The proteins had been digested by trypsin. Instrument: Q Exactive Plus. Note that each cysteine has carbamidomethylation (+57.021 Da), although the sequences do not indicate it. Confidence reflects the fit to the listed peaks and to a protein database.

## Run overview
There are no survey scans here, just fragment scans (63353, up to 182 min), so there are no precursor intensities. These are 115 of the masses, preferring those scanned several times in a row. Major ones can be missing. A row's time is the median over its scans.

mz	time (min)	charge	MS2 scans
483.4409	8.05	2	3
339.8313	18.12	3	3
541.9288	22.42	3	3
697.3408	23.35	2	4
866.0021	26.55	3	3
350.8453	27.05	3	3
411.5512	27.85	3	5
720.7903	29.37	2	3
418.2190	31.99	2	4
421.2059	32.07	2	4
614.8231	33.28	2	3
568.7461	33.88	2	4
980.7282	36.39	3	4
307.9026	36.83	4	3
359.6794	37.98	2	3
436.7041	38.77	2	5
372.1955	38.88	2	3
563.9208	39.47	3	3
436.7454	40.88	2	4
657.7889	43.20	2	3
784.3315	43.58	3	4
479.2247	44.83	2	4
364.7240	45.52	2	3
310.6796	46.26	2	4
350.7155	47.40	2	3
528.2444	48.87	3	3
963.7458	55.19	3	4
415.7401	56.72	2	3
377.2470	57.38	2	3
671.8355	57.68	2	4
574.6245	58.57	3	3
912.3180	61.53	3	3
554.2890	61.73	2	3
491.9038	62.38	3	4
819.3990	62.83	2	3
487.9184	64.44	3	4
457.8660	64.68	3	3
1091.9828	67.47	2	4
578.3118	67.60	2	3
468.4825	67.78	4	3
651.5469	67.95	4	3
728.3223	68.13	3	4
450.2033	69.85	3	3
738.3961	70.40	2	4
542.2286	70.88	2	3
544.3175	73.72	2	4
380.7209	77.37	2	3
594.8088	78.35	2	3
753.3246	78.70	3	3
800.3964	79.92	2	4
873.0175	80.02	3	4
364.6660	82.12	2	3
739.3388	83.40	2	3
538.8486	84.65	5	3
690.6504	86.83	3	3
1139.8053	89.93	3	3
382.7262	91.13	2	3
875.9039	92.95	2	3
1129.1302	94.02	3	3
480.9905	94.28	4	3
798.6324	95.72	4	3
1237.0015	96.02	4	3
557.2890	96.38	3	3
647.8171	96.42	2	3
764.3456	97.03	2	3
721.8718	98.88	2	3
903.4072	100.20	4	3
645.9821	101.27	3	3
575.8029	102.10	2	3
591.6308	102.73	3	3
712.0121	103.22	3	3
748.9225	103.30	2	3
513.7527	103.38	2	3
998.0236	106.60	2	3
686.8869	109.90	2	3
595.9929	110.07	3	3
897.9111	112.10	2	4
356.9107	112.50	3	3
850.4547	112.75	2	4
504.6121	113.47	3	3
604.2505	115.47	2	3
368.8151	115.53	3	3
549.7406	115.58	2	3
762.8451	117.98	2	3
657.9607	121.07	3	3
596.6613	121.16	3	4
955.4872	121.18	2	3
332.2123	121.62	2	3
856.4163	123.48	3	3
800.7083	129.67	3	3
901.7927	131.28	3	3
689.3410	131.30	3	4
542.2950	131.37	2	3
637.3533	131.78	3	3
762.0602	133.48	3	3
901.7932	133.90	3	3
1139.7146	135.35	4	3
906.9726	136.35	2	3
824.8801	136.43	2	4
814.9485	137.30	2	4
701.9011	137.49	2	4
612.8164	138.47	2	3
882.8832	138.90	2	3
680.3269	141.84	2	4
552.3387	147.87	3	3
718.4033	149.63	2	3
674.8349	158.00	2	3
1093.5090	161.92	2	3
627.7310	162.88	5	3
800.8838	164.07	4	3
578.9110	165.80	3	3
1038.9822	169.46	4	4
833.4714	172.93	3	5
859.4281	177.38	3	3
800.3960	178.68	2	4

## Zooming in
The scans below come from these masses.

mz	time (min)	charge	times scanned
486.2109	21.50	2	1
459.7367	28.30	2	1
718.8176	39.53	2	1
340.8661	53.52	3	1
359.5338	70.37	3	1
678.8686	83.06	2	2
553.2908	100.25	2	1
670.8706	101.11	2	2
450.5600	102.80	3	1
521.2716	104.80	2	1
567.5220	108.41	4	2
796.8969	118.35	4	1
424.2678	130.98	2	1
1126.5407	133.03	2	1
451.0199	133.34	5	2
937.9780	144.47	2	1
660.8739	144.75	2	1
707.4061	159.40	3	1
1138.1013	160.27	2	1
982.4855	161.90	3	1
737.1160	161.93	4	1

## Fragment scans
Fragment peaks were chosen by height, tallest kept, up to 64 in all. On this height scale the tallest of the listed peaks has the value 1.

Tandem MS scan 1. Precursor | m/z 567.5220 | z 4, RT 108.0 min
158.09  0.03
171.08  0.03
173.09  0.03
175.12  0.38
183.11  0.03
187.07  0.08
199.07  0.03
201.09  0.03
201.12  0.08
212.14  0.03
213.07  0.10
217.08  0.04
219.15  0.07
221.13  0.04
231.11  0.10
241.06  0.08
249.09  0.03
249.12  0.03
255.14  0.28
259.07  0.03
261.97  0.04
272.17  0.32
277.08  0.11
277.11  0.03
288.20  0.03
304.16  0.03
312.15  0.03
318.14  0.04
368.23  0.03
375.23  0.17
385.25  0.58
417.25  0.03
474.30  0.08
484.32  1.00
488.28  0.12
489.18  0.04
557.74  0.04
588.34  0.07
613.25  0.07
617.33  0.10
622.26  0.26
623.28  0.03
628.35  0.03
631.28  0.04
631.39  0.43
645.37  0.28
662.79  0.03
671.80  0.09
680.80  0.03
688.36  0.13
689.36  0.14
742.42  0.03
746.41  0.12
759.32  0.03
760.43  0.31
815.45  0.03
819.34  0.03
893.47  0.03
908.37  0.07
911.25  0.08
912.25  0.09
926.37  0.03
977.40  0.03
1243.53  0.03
Leading candidate: ESGEKEEHSFTVM[+15.9949]EFVLPR 0.99
Matched peaks: y1-NH3 158.09 | y1 175.12 | TV-H2O internal 183.11 | GE internal 187.07 | b2-H2O 199.07 | TV internal 201.12 | b2 217.08 | FT-CO internal 221.13 | FT-H2O internal 231.11 | M[+15.9949]E-CO internal 249.09 | FT internal 249.12 | y2-NH3 255.14 | M[+15.9949]E-H2O internal 259.07 | y2 272.17 | M[+15.9949]E internal 277.08 | y3-NH3 368.23 | y3 385.25 | y4 484.32 | b11-H2O++ 622.26 | y5 631.39 | b12-H2O++ 671.80 | b12++ 680.80 | y6-H2O 742.42 | y6 760.43 | b8-H2O 908.37 | b11-H2O 1243.53

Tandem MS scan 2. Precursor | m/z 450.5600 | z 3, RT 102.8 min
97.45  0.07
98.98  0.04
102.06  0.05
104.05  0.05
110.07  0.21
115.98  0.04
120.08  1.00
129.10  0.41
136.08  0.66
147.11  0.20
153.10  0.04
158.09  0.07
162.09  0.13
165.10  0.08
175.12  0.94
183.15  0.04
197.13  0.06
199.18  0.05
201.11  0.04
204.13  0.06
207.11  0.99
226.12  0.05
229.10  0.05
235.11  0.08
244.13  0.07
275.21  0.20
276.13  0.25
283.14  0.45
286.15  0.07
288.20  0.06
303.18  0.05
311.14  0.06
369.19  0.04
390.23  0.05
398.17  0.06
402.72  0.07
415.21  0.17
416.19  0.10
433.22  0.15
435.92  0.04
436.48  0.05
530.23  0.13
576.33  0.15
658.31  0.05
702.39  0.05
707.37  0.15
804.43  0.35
Leading candidate: SFYFPMSVDKK with an M+1 precursor 0.99
Matched peaks: imm M 104.05 | imm F 120.08 | y1-H2O 129.10 | imm Y 136.08 | y1 147.11 | PM-CO internal 201.11 | a2 207.11 | PM internal 229.10 | b2 235.11 | DK internal 244.13 | y2 275.21 | FY-CO internal 283.14 | FY internal 311.14 | y3 390.23 | b3 398.17 | y7++ 402.72 | y5 576.33 | y6 707.37 | y7 804.43

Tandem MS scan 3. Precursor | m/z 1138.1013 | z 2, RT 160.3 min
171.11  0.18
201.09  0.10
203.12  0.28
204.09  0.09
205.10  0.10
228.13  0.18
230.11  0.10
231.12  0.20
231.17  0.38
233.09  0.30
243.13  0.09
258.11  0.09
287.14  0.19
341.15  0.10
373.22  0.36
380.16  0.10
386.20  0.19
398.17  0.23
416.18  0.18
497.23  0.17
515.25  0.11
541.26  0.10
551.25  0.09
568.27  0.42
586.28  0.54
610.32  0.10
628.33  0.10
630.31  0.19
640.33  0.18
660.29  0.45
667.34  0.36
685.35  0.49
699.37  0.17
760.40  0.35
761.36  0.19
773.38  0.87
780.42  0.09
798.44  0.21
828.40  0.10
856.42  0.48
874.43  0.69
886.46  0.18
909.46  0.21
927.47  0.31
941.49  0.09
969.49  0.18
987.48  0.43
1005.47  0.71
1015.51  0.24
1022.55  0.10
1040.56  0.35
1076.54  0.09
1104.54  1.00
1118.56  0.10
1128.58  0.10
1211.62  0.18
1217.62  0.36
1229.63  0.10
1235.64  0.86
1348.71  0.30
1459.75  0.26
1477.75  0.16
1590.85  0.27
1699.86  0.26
Leading candidate: VAEGTQVLELPFKGDDITMVL 0.90
Matched peaks: b2 171.11 | y2 231.17 | AEG internal 258.11 | GTQ internal 287.14 | PFK internal 373.22 | GTQV internal 386.20 | EGTQ internal 416.18 | b6-H2O 568.27 | b6 586.28 | b7-H2O 667.34 | b7 685.35 | b8-H2O 780.42 | b8 798.44 | b9-H2O 909.46 | b9 927.47 | b10-H2O 1022.55 | b10 1040.56 | y11-H2O 1217.62 | y11 1235.64 | y12 1348.71 | y13-H2O 1459.75 | y13 1477.75 | y14 1590.85 | b16 1699.86

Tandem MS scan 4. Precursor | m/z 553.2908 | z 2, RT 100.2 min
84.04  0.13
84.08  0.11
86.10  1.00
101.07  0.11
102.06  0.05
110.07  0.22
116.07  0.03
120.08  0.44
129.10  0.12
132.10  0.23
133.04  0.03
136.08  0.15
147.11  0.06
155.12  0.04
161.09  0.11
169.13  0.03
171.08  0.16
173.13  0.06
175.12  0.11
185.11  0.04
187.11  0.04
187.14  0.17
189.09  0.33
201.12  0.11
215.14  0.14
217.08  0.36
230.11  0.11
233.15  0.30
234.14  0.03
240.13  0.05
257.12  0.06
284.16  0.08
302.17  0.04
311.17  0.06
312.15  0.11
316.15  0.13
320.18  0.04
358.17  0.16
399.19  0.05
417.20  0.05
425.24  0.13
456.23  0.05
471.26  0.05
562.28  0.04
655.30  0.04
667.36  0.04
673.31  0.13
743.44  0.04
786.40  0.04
Leading candidate: TDVTQQLSTL 0.99
Matched peaks: imm Q-NH3 84.04 | imm L/I 86.10 | imm Q 101.07 | y1 132.10 | VT-CO internal 173.13 | a2 189.09 | VT internal 201.12 | y2-H2O 215.14 | b2 217.08 | TQ internal 230.11 | y2 233.15 | QQ internal 257.12 | y3-H2O 302.17 | b3 316.15 | y3 320.18 | TQQ internal 358.17 | b4-H2O 399.19 | b4 417.20 | TQQL internal 471.26 | b6-H2O 655.30 | b6 673.31 | b7 786.40

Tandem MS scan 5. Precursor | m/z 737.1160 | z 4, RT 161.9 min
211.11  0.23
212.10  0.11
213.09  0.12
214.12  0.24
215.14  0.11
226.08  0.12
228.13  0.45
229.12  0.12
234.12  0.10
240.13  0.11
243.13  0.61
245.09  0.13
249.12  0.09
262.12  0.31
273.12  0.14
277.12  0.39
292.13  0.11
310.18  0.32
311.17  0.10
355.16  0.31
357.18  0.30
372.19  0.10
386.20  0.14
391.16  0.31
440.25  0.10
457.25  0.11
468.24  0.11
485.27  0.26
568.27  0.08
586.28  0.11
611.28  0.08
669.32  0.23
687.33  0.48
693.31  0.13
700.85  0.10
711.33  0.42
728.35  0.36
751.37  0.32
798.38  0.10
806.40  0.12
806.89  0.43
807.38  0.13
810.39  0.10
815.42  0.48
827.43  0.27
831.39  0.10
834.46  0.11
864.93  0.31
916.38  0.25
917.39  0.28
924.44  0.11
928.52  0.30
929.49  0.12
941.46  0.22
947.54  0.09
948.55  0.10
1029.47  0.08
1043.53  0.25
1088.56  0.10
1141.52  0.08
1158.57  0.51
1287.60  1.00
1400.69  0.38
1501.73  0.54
Leading candidate: VSANLENVNFEVQTIEDDLKTEFYK 0.99
Matched peaks: EV-H2O internal 211.11 | NV internal 214.12 | TI internal 215.14 | NL internal 228.13 | EV internal 229.12 | NF-CO internal 234.12 | b3-H2O 240.13 | LE internal 243.13 | FE-CO internal 249.12 | NF internal 262.12 | SAN internal 273.12 | FE internal 277.12 | y2 310.18 | b4-NH3 355.16 | NLE internal 357.18 | b4 372.19 | SANL internal 386.20 | NFE internal 391.16 | y3 457.25 | b5-NH3 468.24 | b5 485.27 | y4-H2O 568.27 | y4 586.28 | y5-H2O 669.32 | y5 687.33 | y11++ 700.85 | b7-NH3 711.33 | b7 728.35 | y12++ 751.37 | y13-H2O++ 806.40 | y13-NH3++ 806.89 | b8-NH3 810.39 | y6 815.42 | b8 827.43 | y14++ 864.93 | b9-NH3 924.44 | y7 928.52 | b9 941.46 | y8 1043.53 | y9-NH3 1141.52 | y9 1158.57 | y10 1287.60 | y11 1400.69 | y12 1501.73

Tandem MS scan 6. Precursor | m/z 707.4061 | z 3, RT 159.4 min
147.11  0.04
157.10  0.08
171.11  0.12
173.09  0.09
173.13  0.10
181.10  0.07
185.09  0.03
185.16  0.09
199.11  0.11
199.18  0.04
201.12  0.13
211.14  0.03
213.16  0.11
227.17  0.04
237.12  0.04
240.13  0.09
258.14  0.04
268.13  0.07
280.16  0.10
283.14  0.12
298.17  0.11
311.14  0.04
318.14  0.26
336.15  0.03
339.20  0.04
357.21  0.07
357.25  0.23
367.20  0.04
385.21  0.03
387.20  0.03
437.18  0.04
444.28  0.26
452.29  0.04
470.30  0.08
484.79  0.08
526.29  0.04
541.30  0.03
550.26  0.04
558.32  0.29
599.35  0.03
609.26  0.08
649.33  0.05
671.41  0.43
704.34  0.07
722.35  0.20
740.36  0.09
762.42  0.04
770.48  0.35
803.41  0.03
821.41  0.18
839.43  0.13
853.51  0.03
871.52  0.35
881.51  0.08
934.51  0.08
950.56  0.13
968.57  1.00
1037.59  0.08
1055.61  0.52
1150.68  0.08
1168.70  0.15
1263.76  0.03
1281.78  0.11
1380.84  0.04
Leading candidate: ATYFGSIVLLSPTVINSPLK 0.99
Matched peaks: y1 147.11 | SP-CO internal 157.10 | PT-CO internal 171.11 | b2 173.09 | SI-CO internal 173.13 | PT-H2O internal 181.10 | SP internal 185.09 | IV-CO internal 185.16 | PT internal 199.11 | LL-CO internal 199.18 | SI internal 201.12 | PL internal 211.14 | IV internal 213.16 | LL internal 227.17 | GSI-H2O internal 240.13 | GSI internal 258.14 | LSP-H2O internal 280.16 | YF-CO internal 283.14 | LSP internal 298.17 | YF internal 311.14 | b3-H2O 318.14 | b3 336.15 | GSIV internal 357.21 | y3 357.25 | SPTV internal 385.21 | y4 444.28 | y9++ 484.79 | y5-NH3 541.30 | y5 558.32 | b6-H2O 609.26 | y6 671.41 | b7-H2O 722.35 | b7 740.36 | y7 770.48 | b8-H2O 821.41 | b8 839.43 | y8-H2O 853.51 | y8 871.52 | b9-H2O 934.51 | y9-H2O 950.56 | y9 968.57 | y10-H2O 1037.59 | y10 1055.61 | y11-H2O 1150.68 | y11 1168.70 | y12-H2O 1263.76 | y12 1281.78 | y13 1380.84

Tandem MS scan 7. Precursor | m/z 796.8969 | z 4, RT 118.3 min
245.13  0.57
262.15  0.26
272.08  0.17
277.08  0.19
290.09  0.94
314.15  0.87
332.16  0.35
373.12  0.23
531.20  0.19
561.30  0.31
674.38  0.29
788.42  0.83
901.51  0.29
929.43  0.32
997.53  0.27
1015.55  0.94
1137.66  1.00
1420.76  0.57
Leading candidate: no peptide assigned

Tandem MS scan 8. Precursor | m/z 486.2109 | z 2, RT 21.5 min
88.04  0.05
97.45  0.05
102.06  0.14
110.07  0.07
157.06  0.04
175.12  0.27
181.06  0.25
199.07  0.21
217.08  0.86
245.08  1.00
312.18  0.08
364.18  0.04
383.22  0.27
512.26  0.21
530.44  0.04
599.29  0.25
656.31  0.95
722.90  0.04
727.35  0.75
Leading candidate: DEAGSEAHR 0.99
Matched peaks: a1 88.04 | imm E 102.06 | imm H 110.07 | y1 175.12 | a2 217.08 | b2 245.08 | y2 312.18 | y7++ 364.18 | y3 383.22 | y4 512.26 | y5 599.29 | y6 656.31 | y7 727.35

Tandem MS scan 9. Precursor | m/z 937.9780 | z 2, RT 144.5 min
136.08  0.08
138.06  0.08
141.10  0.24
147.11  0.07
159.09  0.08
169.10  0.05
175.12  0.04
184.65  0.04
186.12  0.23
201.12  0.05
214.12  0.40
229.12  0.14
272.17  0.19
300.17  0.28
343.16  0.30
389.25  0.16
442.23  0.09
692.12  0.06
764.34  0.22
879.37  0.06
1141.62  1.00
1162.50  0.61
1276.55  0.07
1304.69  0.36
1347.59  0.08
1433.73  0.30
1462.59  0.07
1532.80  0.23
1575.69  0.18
Leading candidate: NVEVEYPENAILDLTR 0.90
Matched peaks: imm Y 136.08 | y1 175.12 | a2 186.12 | VE-CO internal 201.12 | b2 214.12 | VE internal 229.12 | b3 343.16 | y3 389.25 | b4 442.23 | y10 1141.62 | y11 1304.69 | y12 1433.73 | y13 1532.80

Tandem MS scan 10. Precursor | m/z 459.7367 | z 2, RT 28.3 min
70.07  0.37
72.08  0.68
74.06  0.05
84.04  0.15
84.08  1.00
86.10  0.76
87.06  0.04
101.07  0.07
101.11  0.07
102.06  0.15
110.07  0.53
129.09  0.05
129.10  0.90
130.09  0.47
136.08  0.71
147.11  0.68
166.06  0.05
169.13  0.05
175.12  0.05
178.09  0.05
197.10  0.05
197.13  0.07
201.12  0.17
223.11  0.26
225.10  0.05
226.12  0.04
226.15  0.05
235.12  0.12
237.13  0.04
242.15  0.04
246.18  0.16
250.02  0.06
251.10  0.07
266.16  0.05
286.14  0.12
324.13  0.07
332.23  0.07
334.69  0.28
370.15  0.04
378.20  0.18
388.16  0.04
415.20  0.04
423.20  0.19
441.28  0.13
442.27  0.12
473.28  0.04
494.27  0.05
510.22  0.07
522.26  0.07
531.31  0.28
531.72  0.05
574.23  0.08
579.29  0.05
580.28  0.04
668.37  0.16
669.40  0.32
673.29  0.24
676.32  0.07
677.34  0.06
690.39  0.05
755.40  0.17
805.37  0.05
Leading candidate: YSHGEVVK 0.99
Matched peaks: imm V 72.08 | imm E-H2O 84.04 | imm K-NH3 84.08 | imm K 101.11 | imm E 102.06 | imm H 110.07 | y1-H2O 129.10 | y1-NH3 130.09 | imm Y 136.08 | y1 147.11 | SH-CO internal 197.10 | a2 223.11 | SH internal 225.10 | y2 246.18 | b2 251.10 | y5++ 266.16 | GEV internal 286.14 | HGE internal 324.13 | y6++ 334.69 | b3-H2O 370.15 | y7++ 378.20 | b3 388.16 | HGEV internal 423.20 | y5 531.31 | b5 574.23 | y6 668.37 | b6 673.29 | y7 755.40

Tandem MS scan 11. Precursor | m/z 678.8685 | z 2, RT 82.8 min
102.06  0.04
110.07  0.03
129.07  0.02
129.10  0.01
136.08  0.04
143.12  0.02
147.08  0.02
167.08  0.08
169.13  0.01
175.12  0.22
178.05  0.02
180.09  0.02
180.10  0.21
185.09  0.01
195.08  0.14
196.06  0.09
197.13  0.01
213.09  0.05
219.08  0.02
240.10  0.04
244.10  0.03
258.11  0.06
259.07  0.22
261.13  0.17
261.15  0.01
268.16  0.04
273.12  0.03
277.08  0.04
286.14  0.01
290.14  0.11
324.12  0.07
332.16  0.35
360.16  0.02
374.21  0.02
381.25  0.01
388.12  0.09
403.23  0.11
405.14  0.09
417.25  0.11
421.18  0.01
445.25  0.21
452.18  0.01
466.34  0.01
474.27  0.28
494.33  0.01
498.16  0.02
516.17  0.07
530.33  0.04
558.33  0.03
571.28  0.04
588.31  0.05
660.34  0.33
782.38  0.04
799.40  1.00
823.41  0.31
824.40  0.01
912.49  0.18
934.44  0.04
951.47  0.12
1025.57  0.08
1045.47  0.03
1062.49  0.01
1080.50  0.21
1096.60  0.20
Leading candidate: LM[+15.9949]ALIPNPSTQR 0.99
Matched peaks: PS-H2O internal 167.08 | y1 175.12 | PS internal 185.09 | b2-CH4SO 197.13 | M[+15.9949]A internal 219.08 | b2 261.13 | b3-CH4SO 268.16 | PST internal 286.14 | b3 332.16 | b4-CH4SO 381.25 | a4 417.25 | b4 445.25 | b5-CH4SO 494.33 | a5 530.33 | b5 558.33 | y5-NH3 571.28 | y5 588.31 | y7-NH3 782.38 | y7 799.40 | y8 912.49 | y9 1025.57 | y10 1096.60

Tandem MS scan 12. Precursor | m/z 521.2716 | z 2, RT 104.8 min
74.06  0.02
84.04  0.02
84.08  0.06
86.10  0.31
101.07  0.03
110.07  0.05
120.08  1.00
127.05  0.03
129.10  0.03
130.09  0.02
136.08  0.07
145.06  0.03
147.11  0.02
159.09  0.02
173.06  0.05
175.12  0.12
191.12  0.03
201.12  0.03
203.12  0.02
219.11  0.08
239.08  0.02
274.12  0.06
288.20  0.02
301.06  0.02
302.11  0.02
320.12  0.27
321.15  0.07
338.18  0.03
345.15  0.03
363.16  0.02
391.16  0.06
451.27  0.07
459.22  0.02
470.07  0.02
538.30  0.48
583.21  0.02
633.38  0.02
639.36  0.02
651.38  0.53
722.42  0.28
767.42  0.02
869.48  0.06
Leading candidate: GDFAISLYR 0.99
Matched peaks: imm L/I 86.10 | imm F 120.08 | imm Y 136.08 | a2 145.06 | b2 173.06 | y1 175.12 | FA-CO internal 191.12 | IS internal 201.12 | FA internal 219.11 | b3-H2O 302.11 | b3 320.12 | y2-NH3 321.15 | y2 338.18 | a4 363.16 | b4 391.16 | y3 451.27 | y4 538.30 | y5-H2O 633.38 | y5 651.38 | y6 722.42

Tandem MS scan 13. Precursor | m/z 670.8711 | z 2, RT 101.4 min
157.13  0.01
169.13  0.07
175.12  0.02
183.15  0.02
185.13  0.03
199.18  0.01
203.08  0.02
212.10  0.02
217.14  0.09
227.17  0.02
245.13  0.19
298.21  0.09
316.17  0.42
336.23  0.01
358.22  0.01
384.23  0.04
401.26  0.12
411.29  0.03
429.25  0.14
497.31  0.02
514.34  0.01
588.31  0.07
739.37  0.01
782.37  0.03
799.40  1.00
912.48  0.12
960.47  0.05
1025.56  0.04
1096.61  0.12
Against scan 11, the neutral mass is about 15.99 Da lighter. The peaks in common include scan 11's y1, y5, y7, y8, y9 and y10. Moved by the same mass: scan 11's b2 to 245.13, b3 to 316.17, b4 to 429.25.
Leading candidate: LMALIPNPSTQR 0.99
Matched peaks: AL-CO internal 157.13 | y1 175.12 | AL internal 185.13 | LI-CO internal 199.18 | MA internal 203.08 | PN internal 212.10 | a2 217.14 | LI internal 227.17 | b2 245.13 | ALI internal 298.21 | b3 316.17 | a4 401.26 | b4 429.25 | y5 588.31 | y7-NH3 782.37 | y7 799.40 | y8 912.48 | y9 1025.56 | y10 1096.61

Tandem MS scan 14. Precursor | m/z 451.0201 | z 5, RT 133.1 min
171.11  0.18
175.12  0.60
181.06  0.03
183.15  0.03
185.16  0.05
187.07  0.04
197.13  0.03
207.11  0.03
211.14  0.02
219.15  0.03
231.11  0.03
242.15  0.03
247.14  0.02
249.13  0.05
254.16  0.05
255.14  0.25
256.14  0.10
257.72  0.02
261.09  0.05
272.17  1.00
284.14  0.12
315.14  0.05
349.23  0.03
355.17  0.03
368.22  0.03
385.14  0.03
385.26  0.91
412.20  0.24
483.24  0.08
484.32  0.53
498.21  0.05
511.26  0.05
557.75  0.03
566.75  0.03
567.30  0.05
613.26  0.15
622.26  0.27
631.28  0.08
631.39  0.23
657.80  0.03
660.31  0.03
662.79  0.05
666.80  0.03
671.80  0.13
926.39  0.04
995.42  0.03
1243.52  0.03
Compared with scan 1, the neutral mass is about 15.99 Da lighter. Shared peaks include that scan's y1, y2, y3, y4 and y5.
Leading candidate: ESGEKEEHSFTVMEFVLPR 0.90
Matched peaks: y1 175.12 | LP-CO internal 183.15 | GE internal 187.07 | LP internal 211.14 | FV-CO internal 219.15 | VM internal 231.11 | FV internal 247.14 | FT internal 249.13 | y2-H2O 254.16 | y2-NH3 255.14 | ME internal 261.09 | y2 272.17 | b4-H2O 385.14 | y3 385.26 | y4 484.32 | b9-H2O++ 498.21 | b11-H2O++ 622.26 | y5 631.39 | b12-H2O++ 671.80 | b8 926.39 | b11-H2O 1243.52

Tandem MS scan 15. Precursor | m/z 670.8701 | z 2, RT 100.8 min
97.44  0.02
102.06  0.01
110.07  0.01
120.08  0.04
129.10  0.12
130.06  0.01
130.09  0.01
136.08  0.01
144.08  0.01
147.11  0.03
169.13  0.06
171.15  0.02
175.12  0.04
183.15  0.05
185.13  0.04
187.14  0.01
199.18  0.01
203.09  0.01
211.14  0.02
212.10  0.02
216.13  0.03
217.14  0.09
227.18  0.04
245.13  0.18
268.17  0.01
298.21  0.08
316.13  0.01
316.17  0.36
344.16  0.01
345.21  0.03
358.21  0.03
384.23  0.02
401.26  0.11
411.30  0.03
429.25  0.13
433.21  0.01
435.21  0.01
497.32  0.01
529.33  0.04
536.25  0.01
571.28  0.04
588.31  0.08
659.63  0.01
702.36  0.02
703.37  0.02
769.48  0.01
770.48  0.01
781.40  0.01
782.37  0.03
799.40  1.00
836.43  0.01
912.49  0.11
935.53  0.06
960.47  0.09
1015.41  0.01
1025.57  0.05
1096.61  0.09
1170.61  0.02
Same precursor as scan 13. Shared peaks include that scan's b3, b4, y1, y5, y7, y8, y9 and y10.
Leading candidate: LMALIPNPSTQR 0.99
Matched peaks: y1 175.12 | IP-CO internal 183.15 | AL internal 185.13 | LI-CO internal 199.18 | MA internal 203.09 | IP internal 211.14 | PN internal 212.10 | a2 217.14 | LI internal 227.18 | b2 245.13 | ALI internal 298.21 | b3 316.17 | a4 401.26 | b4 429.25 | y5-NH3 571.28 | y5 588.31 | y6 702.36 | y7-H2O 781.40 | y7-NH3 782.37 | y7 799.40 | y8 912.49 | y9 1025.57 | y10 1096.61

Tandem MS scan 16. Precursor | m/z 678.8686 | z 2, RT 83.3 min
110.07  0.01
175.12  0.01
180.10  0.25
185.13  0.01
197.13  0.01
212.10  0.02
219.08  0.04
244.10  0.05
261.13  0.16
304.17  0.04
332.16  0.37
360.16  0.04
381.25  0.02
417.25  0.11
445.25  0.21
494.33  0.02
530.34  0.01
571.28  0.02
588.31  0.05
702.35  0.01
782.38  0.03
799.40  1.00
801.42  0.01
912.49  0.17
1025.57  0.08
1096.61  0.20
Same precursor as scan 11. Shared peaks include that scan's b3, b4, y1, y5, y7, y8, y9 and y10.
Leading candidate: LM[+15.9949]ALIPNPSTQR 0.99
Matched peaks: y1 175.12 | AL internal 185.13 | b2-CH4SO 197.13 | PN internal 212.10 | M[+15.9949]A internal 219.08 | b2 261.13 | a3 304.17 | b3 332.16 | b4-CH4SO 381.25 | a4 417.25 | b4 445.25 | b5-CH4SO 494.33 | y5-NH3 571.28 | y5 588.31 | y6 702.35 | y7-NH3 782.38 | y7 799.40 | y8 912.49 | y9 1025.57 | y10 1096.61

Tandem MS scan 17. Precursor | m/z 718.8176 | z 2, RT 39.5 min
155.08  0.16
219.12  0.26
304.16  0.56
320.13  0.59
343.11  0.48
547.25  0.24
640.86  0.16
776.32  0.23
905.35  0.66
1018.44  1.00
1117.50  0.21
Leading candidate: TAM[+15.9949]VIENDAGDER 0.99
Matched peaks: b2-H2O 155.08 | y2 304.16 | b3 320.13 | y5 547.25 | y7 776.32 | y8 905.35 | b10 1018.44 | y10 1117.50

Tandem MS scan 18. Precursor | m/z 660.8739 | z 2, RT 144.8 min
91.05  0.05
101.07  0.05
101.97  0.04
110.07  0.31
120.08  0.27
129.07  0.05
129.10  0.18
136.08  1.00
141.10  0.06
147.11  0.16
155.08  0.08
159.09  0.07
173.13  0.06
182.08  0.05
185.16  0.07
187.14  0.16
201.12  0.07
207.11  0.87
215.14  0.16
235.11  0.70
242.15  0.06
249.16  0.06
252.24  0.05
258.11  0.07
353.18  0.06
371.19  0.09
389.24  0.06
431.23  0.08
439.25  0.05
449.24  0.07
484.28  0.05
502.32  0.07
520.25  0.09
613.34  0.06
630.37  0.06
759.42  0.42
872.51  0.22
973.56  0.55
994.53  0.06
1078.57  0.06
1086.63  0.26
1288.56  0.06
Leading candidate: AYLTIEQLLEK 0.99
Matched peaks: imm Q 101.07 | y1-H2O 129.10 | imm Y 136.08 | y1 147.11 | LT-CO internal 187.14 | a2 207.11 | LT internal 215.14 | b2 235.11 | QL internal 242.15 | EQ internal 258.11 | IEQ-H2O internal 353.18 | IEQ internal 371.19 | y3 389.24 | b4-H2O 431.23 | b4 449.24 | y4 502.32 | y5 630.37 | y6 759.42 | y7 872.51 | y8 973.56 | y9 1086.63

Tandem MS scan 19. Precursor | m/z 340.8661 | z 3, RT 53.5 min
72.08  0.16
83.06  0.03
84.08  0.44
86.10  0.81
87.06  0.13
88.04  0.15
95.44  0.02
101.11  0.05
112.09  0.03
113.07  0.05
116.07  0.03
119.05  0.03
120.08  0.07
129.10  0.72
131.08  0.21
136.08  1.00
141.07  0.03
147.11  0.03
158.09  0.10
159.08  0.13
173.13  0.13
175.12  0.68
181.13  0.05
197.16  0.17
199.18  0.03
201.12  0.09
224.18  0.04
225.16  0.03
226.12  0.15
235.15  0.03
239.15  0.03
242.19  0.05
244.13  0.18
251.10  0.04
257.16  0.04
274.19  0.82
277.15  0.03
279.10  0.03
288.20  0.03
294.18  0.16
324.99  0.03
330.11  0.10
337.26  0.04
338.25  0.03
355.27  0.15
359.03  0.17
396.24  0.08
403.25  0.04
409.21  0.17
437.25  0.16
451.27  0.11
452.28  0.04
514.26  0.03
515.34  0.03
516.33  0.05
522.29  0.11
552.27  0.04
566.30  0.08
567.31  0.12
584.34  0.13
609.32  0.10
Leading candidate: KLINDYVR 0.99
Matched peaks: imm V 72.08 | imm K-NH3 84.08 | imm L/I 86.10 | imm N 87.06 | imm D 88.04 | a1 101.11 | imm R-NH3 112.09 | imm Y 136.08 | y1-NH3 158.09 | y1 175.12 | b2-H2O 224.18 | b2-NH3 225.16 | b2 242.19 | DY-CO internal 251.10 | y2-NH3 257.16 | y2 274.19 | DY internal 279.10 | b3-H2O 337.26 | b3-NH3 338.25 | b3 355.27 | y3 437.25 | b4-NH3 452.28 | y4 552.27 | b5-NH3 567.31 | b5 584.34

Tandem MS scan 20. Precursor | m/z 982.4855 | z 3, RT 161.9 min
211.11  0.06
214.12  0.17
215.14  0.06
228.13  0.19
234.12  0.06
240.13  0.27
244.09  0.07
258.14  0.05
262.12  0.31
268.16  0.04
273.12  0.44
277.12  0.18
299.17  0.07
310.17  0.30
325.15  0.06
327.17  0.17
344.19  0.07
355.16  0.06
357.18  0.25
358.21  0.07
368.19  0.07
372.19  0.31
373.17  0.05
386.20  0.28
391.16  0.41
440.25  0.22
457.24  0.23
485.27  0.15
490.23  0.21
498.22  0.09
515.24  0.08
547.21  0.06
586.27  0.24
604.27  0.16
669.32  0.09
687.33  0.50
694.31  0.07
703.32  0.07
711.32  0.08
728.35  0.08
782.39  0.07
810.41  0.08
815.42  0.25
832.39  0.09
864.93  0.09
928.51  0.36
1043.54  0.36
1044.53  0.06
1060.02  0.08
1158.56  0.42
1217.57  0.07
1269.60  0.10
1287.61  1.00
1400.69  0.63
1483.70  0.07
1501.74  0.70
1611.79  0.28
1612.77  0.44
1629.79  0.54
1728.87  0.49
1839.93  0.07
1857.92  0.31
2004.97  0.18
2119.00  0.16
Same neutral mass as scan 5, in a different charge state and at about the same time. Shared peaks include scan 5's y6, y7, y8, y9, y10, y11, y12 and y14++.
Leading candidate: VSANLENVNFEVQTIEDDLKTEFYK 0.99
Matched peaks: NV internal 214.12 | TI internal 215.14 | NL internal 228.13 | NF-CO internal 234.12 | b3-H2O 240.13 | EN internal 244.09 | b3 258.14 | NF internal 262.12 | SAN internal 273.12 | FE internal 277.12 | ANL internal 299.17 | y2 310.17 | a4 344.19 | b4-NH3 355.16 | NLE internal 357.18 | b4 372.19 | SANL internal 386.20 | NFE internal 391.16 | y3 457.24 | b5 485.27 | VNFE internal 490.23 | y5-H2O 669.32 | y5 687.33 | b7-NH3 711.32 | b7 728.35 | b8-NH3 810.41 | y6 815.42 | y14++ 864.93 | y7 928.51 | y8 1043.54 | y17++ 1060.02 | y9 1158.56 | b11 1217.57 | y10-H2O 1269.60 | y10 1287.61 | y11 1400.69 | y12-H2O 1483.70 | y12 1501.74 | y13-H2O 1611.79 | y13-NH3 1612.77 | y13 1629.79 | y14 1728.87 | y15-H2O 1839.93 | y15 1857.92 | y16 2004.97 | y17 2119.00

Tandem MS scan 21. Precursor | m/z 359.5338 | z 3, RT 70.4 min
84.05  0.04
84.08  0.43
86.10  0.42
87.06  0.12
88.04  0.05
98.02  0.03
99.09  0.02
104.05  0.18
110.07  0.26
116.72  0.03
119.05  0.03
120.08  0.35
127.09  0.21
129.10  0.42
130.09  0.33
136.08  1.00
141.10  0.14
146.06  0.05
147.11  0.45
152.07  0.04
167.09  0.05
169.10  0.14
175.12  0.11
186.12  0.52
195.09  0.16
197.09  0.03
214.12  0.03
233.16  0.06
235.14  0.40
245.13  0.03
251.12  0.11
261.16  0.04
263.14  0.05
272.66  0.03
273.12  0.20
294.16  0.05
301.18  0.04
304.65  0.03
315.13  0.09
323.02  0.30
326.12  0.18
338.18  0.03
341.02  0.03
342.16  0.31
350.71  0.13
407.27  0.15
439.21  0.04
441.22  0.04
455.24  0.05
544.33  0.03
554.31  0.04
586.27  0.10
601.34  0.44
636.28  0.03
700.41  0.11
Leading candidate: NVYVGHFIK 0.99
Matched peaks: imm K-NH3 84.08 | imm L/I 86.10 | a1 87.06 | imm H 110.07 | imm F 120.08 | y1-H2O 129.10 | y1-NH3 130.09 | imm Y 136.08 | y1 147.11 | GH-CO internal 167.09 | a2 186.12 | GH internal 195.09 | b2-NH3 197.09 | b2 214.12 | FI-CO internal 233.16 | VY-CO internal 235.14 | FI internal 261.16 | VY internal 263.14 | y4++ 272.66 | VGH internal 294.16 | y5++ 301.18 | GHF internal 342.16 | y6++ 350.71 | y3 407.27 | VGHF internal 441.22 | GHFI internal 455.24 | y4 544.33 | y5 601.34 | y6 700.41

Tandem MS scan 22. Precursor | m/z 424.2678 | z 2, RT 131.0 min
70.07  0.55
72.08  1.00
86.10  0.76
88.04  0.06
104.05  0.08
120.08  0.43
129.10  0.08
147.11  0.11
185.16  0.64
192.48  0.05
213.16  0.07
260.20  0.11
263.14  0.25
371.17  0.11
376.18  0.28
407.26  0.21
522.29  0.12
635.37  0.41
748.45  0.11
Leading candidate: VLLDFLK 0.95
Matched peaks: imm V 72.08 | imm L/I 86.10 | imm D 88.04 | imm F 120.08 | y1-H2O 129.10 | y1 147.11 | a2 185.16 | b2 213.16 | y2 260.20 | LDF internal 376.18 | y3 407.26 | y4 522.29 | y5 635.37 | y6 748.45

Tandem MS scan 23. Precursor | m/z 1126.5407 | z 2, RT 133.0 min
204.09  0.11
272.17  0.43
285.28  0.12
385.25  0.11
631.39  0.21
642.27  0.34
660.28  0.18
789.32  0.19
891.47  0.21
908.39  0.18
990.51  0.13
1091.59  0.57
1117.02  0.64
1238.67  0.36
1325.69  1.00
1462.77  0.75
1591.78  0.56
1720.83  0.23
Leading candidate: ESGEKEEHSFTVMEFVLPR with an M+1 precursor 0.99
Matched peaks: y2 272.17 | y3 385.25 | y5 631.39 | b6-H2O 642.27 | b6 660.28 | b7 789.32 | y7 891.47 | y9 1091.59 | prec-H2O++ 1117.02 | y10 1238.67 | y11 1325.69 | y13 1591.78 | y14 1720.83

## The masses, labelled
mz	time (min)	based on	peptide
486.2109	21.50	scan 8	DEAGSEAHR
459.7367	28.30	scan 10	YSHGEVVK
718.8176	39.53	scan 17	TAM[+15.9949]VIENDAGDER
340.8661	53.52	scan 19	KLINDYVR
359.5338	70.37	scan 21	NVYVGHFIK
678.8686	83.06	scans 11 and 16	LM[+15.9949]ALIPNPSTQR
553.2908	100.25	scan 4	TDVTQQLSTL
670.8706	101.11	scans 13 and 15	LMALIPNPSTQR
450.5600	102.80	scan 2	SFYFPMSVDKK with an M+1 precursor
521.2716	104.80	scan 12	GDFAISLYR
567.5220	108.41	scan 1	ESGEKEEHSFTVM[+15.9949]EFVLPR
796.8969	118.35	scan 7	unknown
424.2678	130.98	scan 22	VLLDFLK
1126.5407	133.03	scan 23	ESGEKEEHSFTVMEFVLPR with an M+1 precursor
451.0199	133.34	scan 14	ESGEKEEHSFTVMEFVLPR
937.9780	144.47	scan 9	NVEVEYPENAILDLTR
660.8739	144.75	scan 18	AYLTIEQLLEK
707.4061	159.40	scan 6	ATYFGSIVLLSPTVINSPLK
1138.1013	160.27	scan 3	VAEGTQVLELPFKGDDITMVL
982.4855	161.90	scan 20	VSANLENVNFEVQTIEDDLKTEFYK
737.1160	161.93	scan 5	VSANLENVNFEVQTIEDDLKTEFYK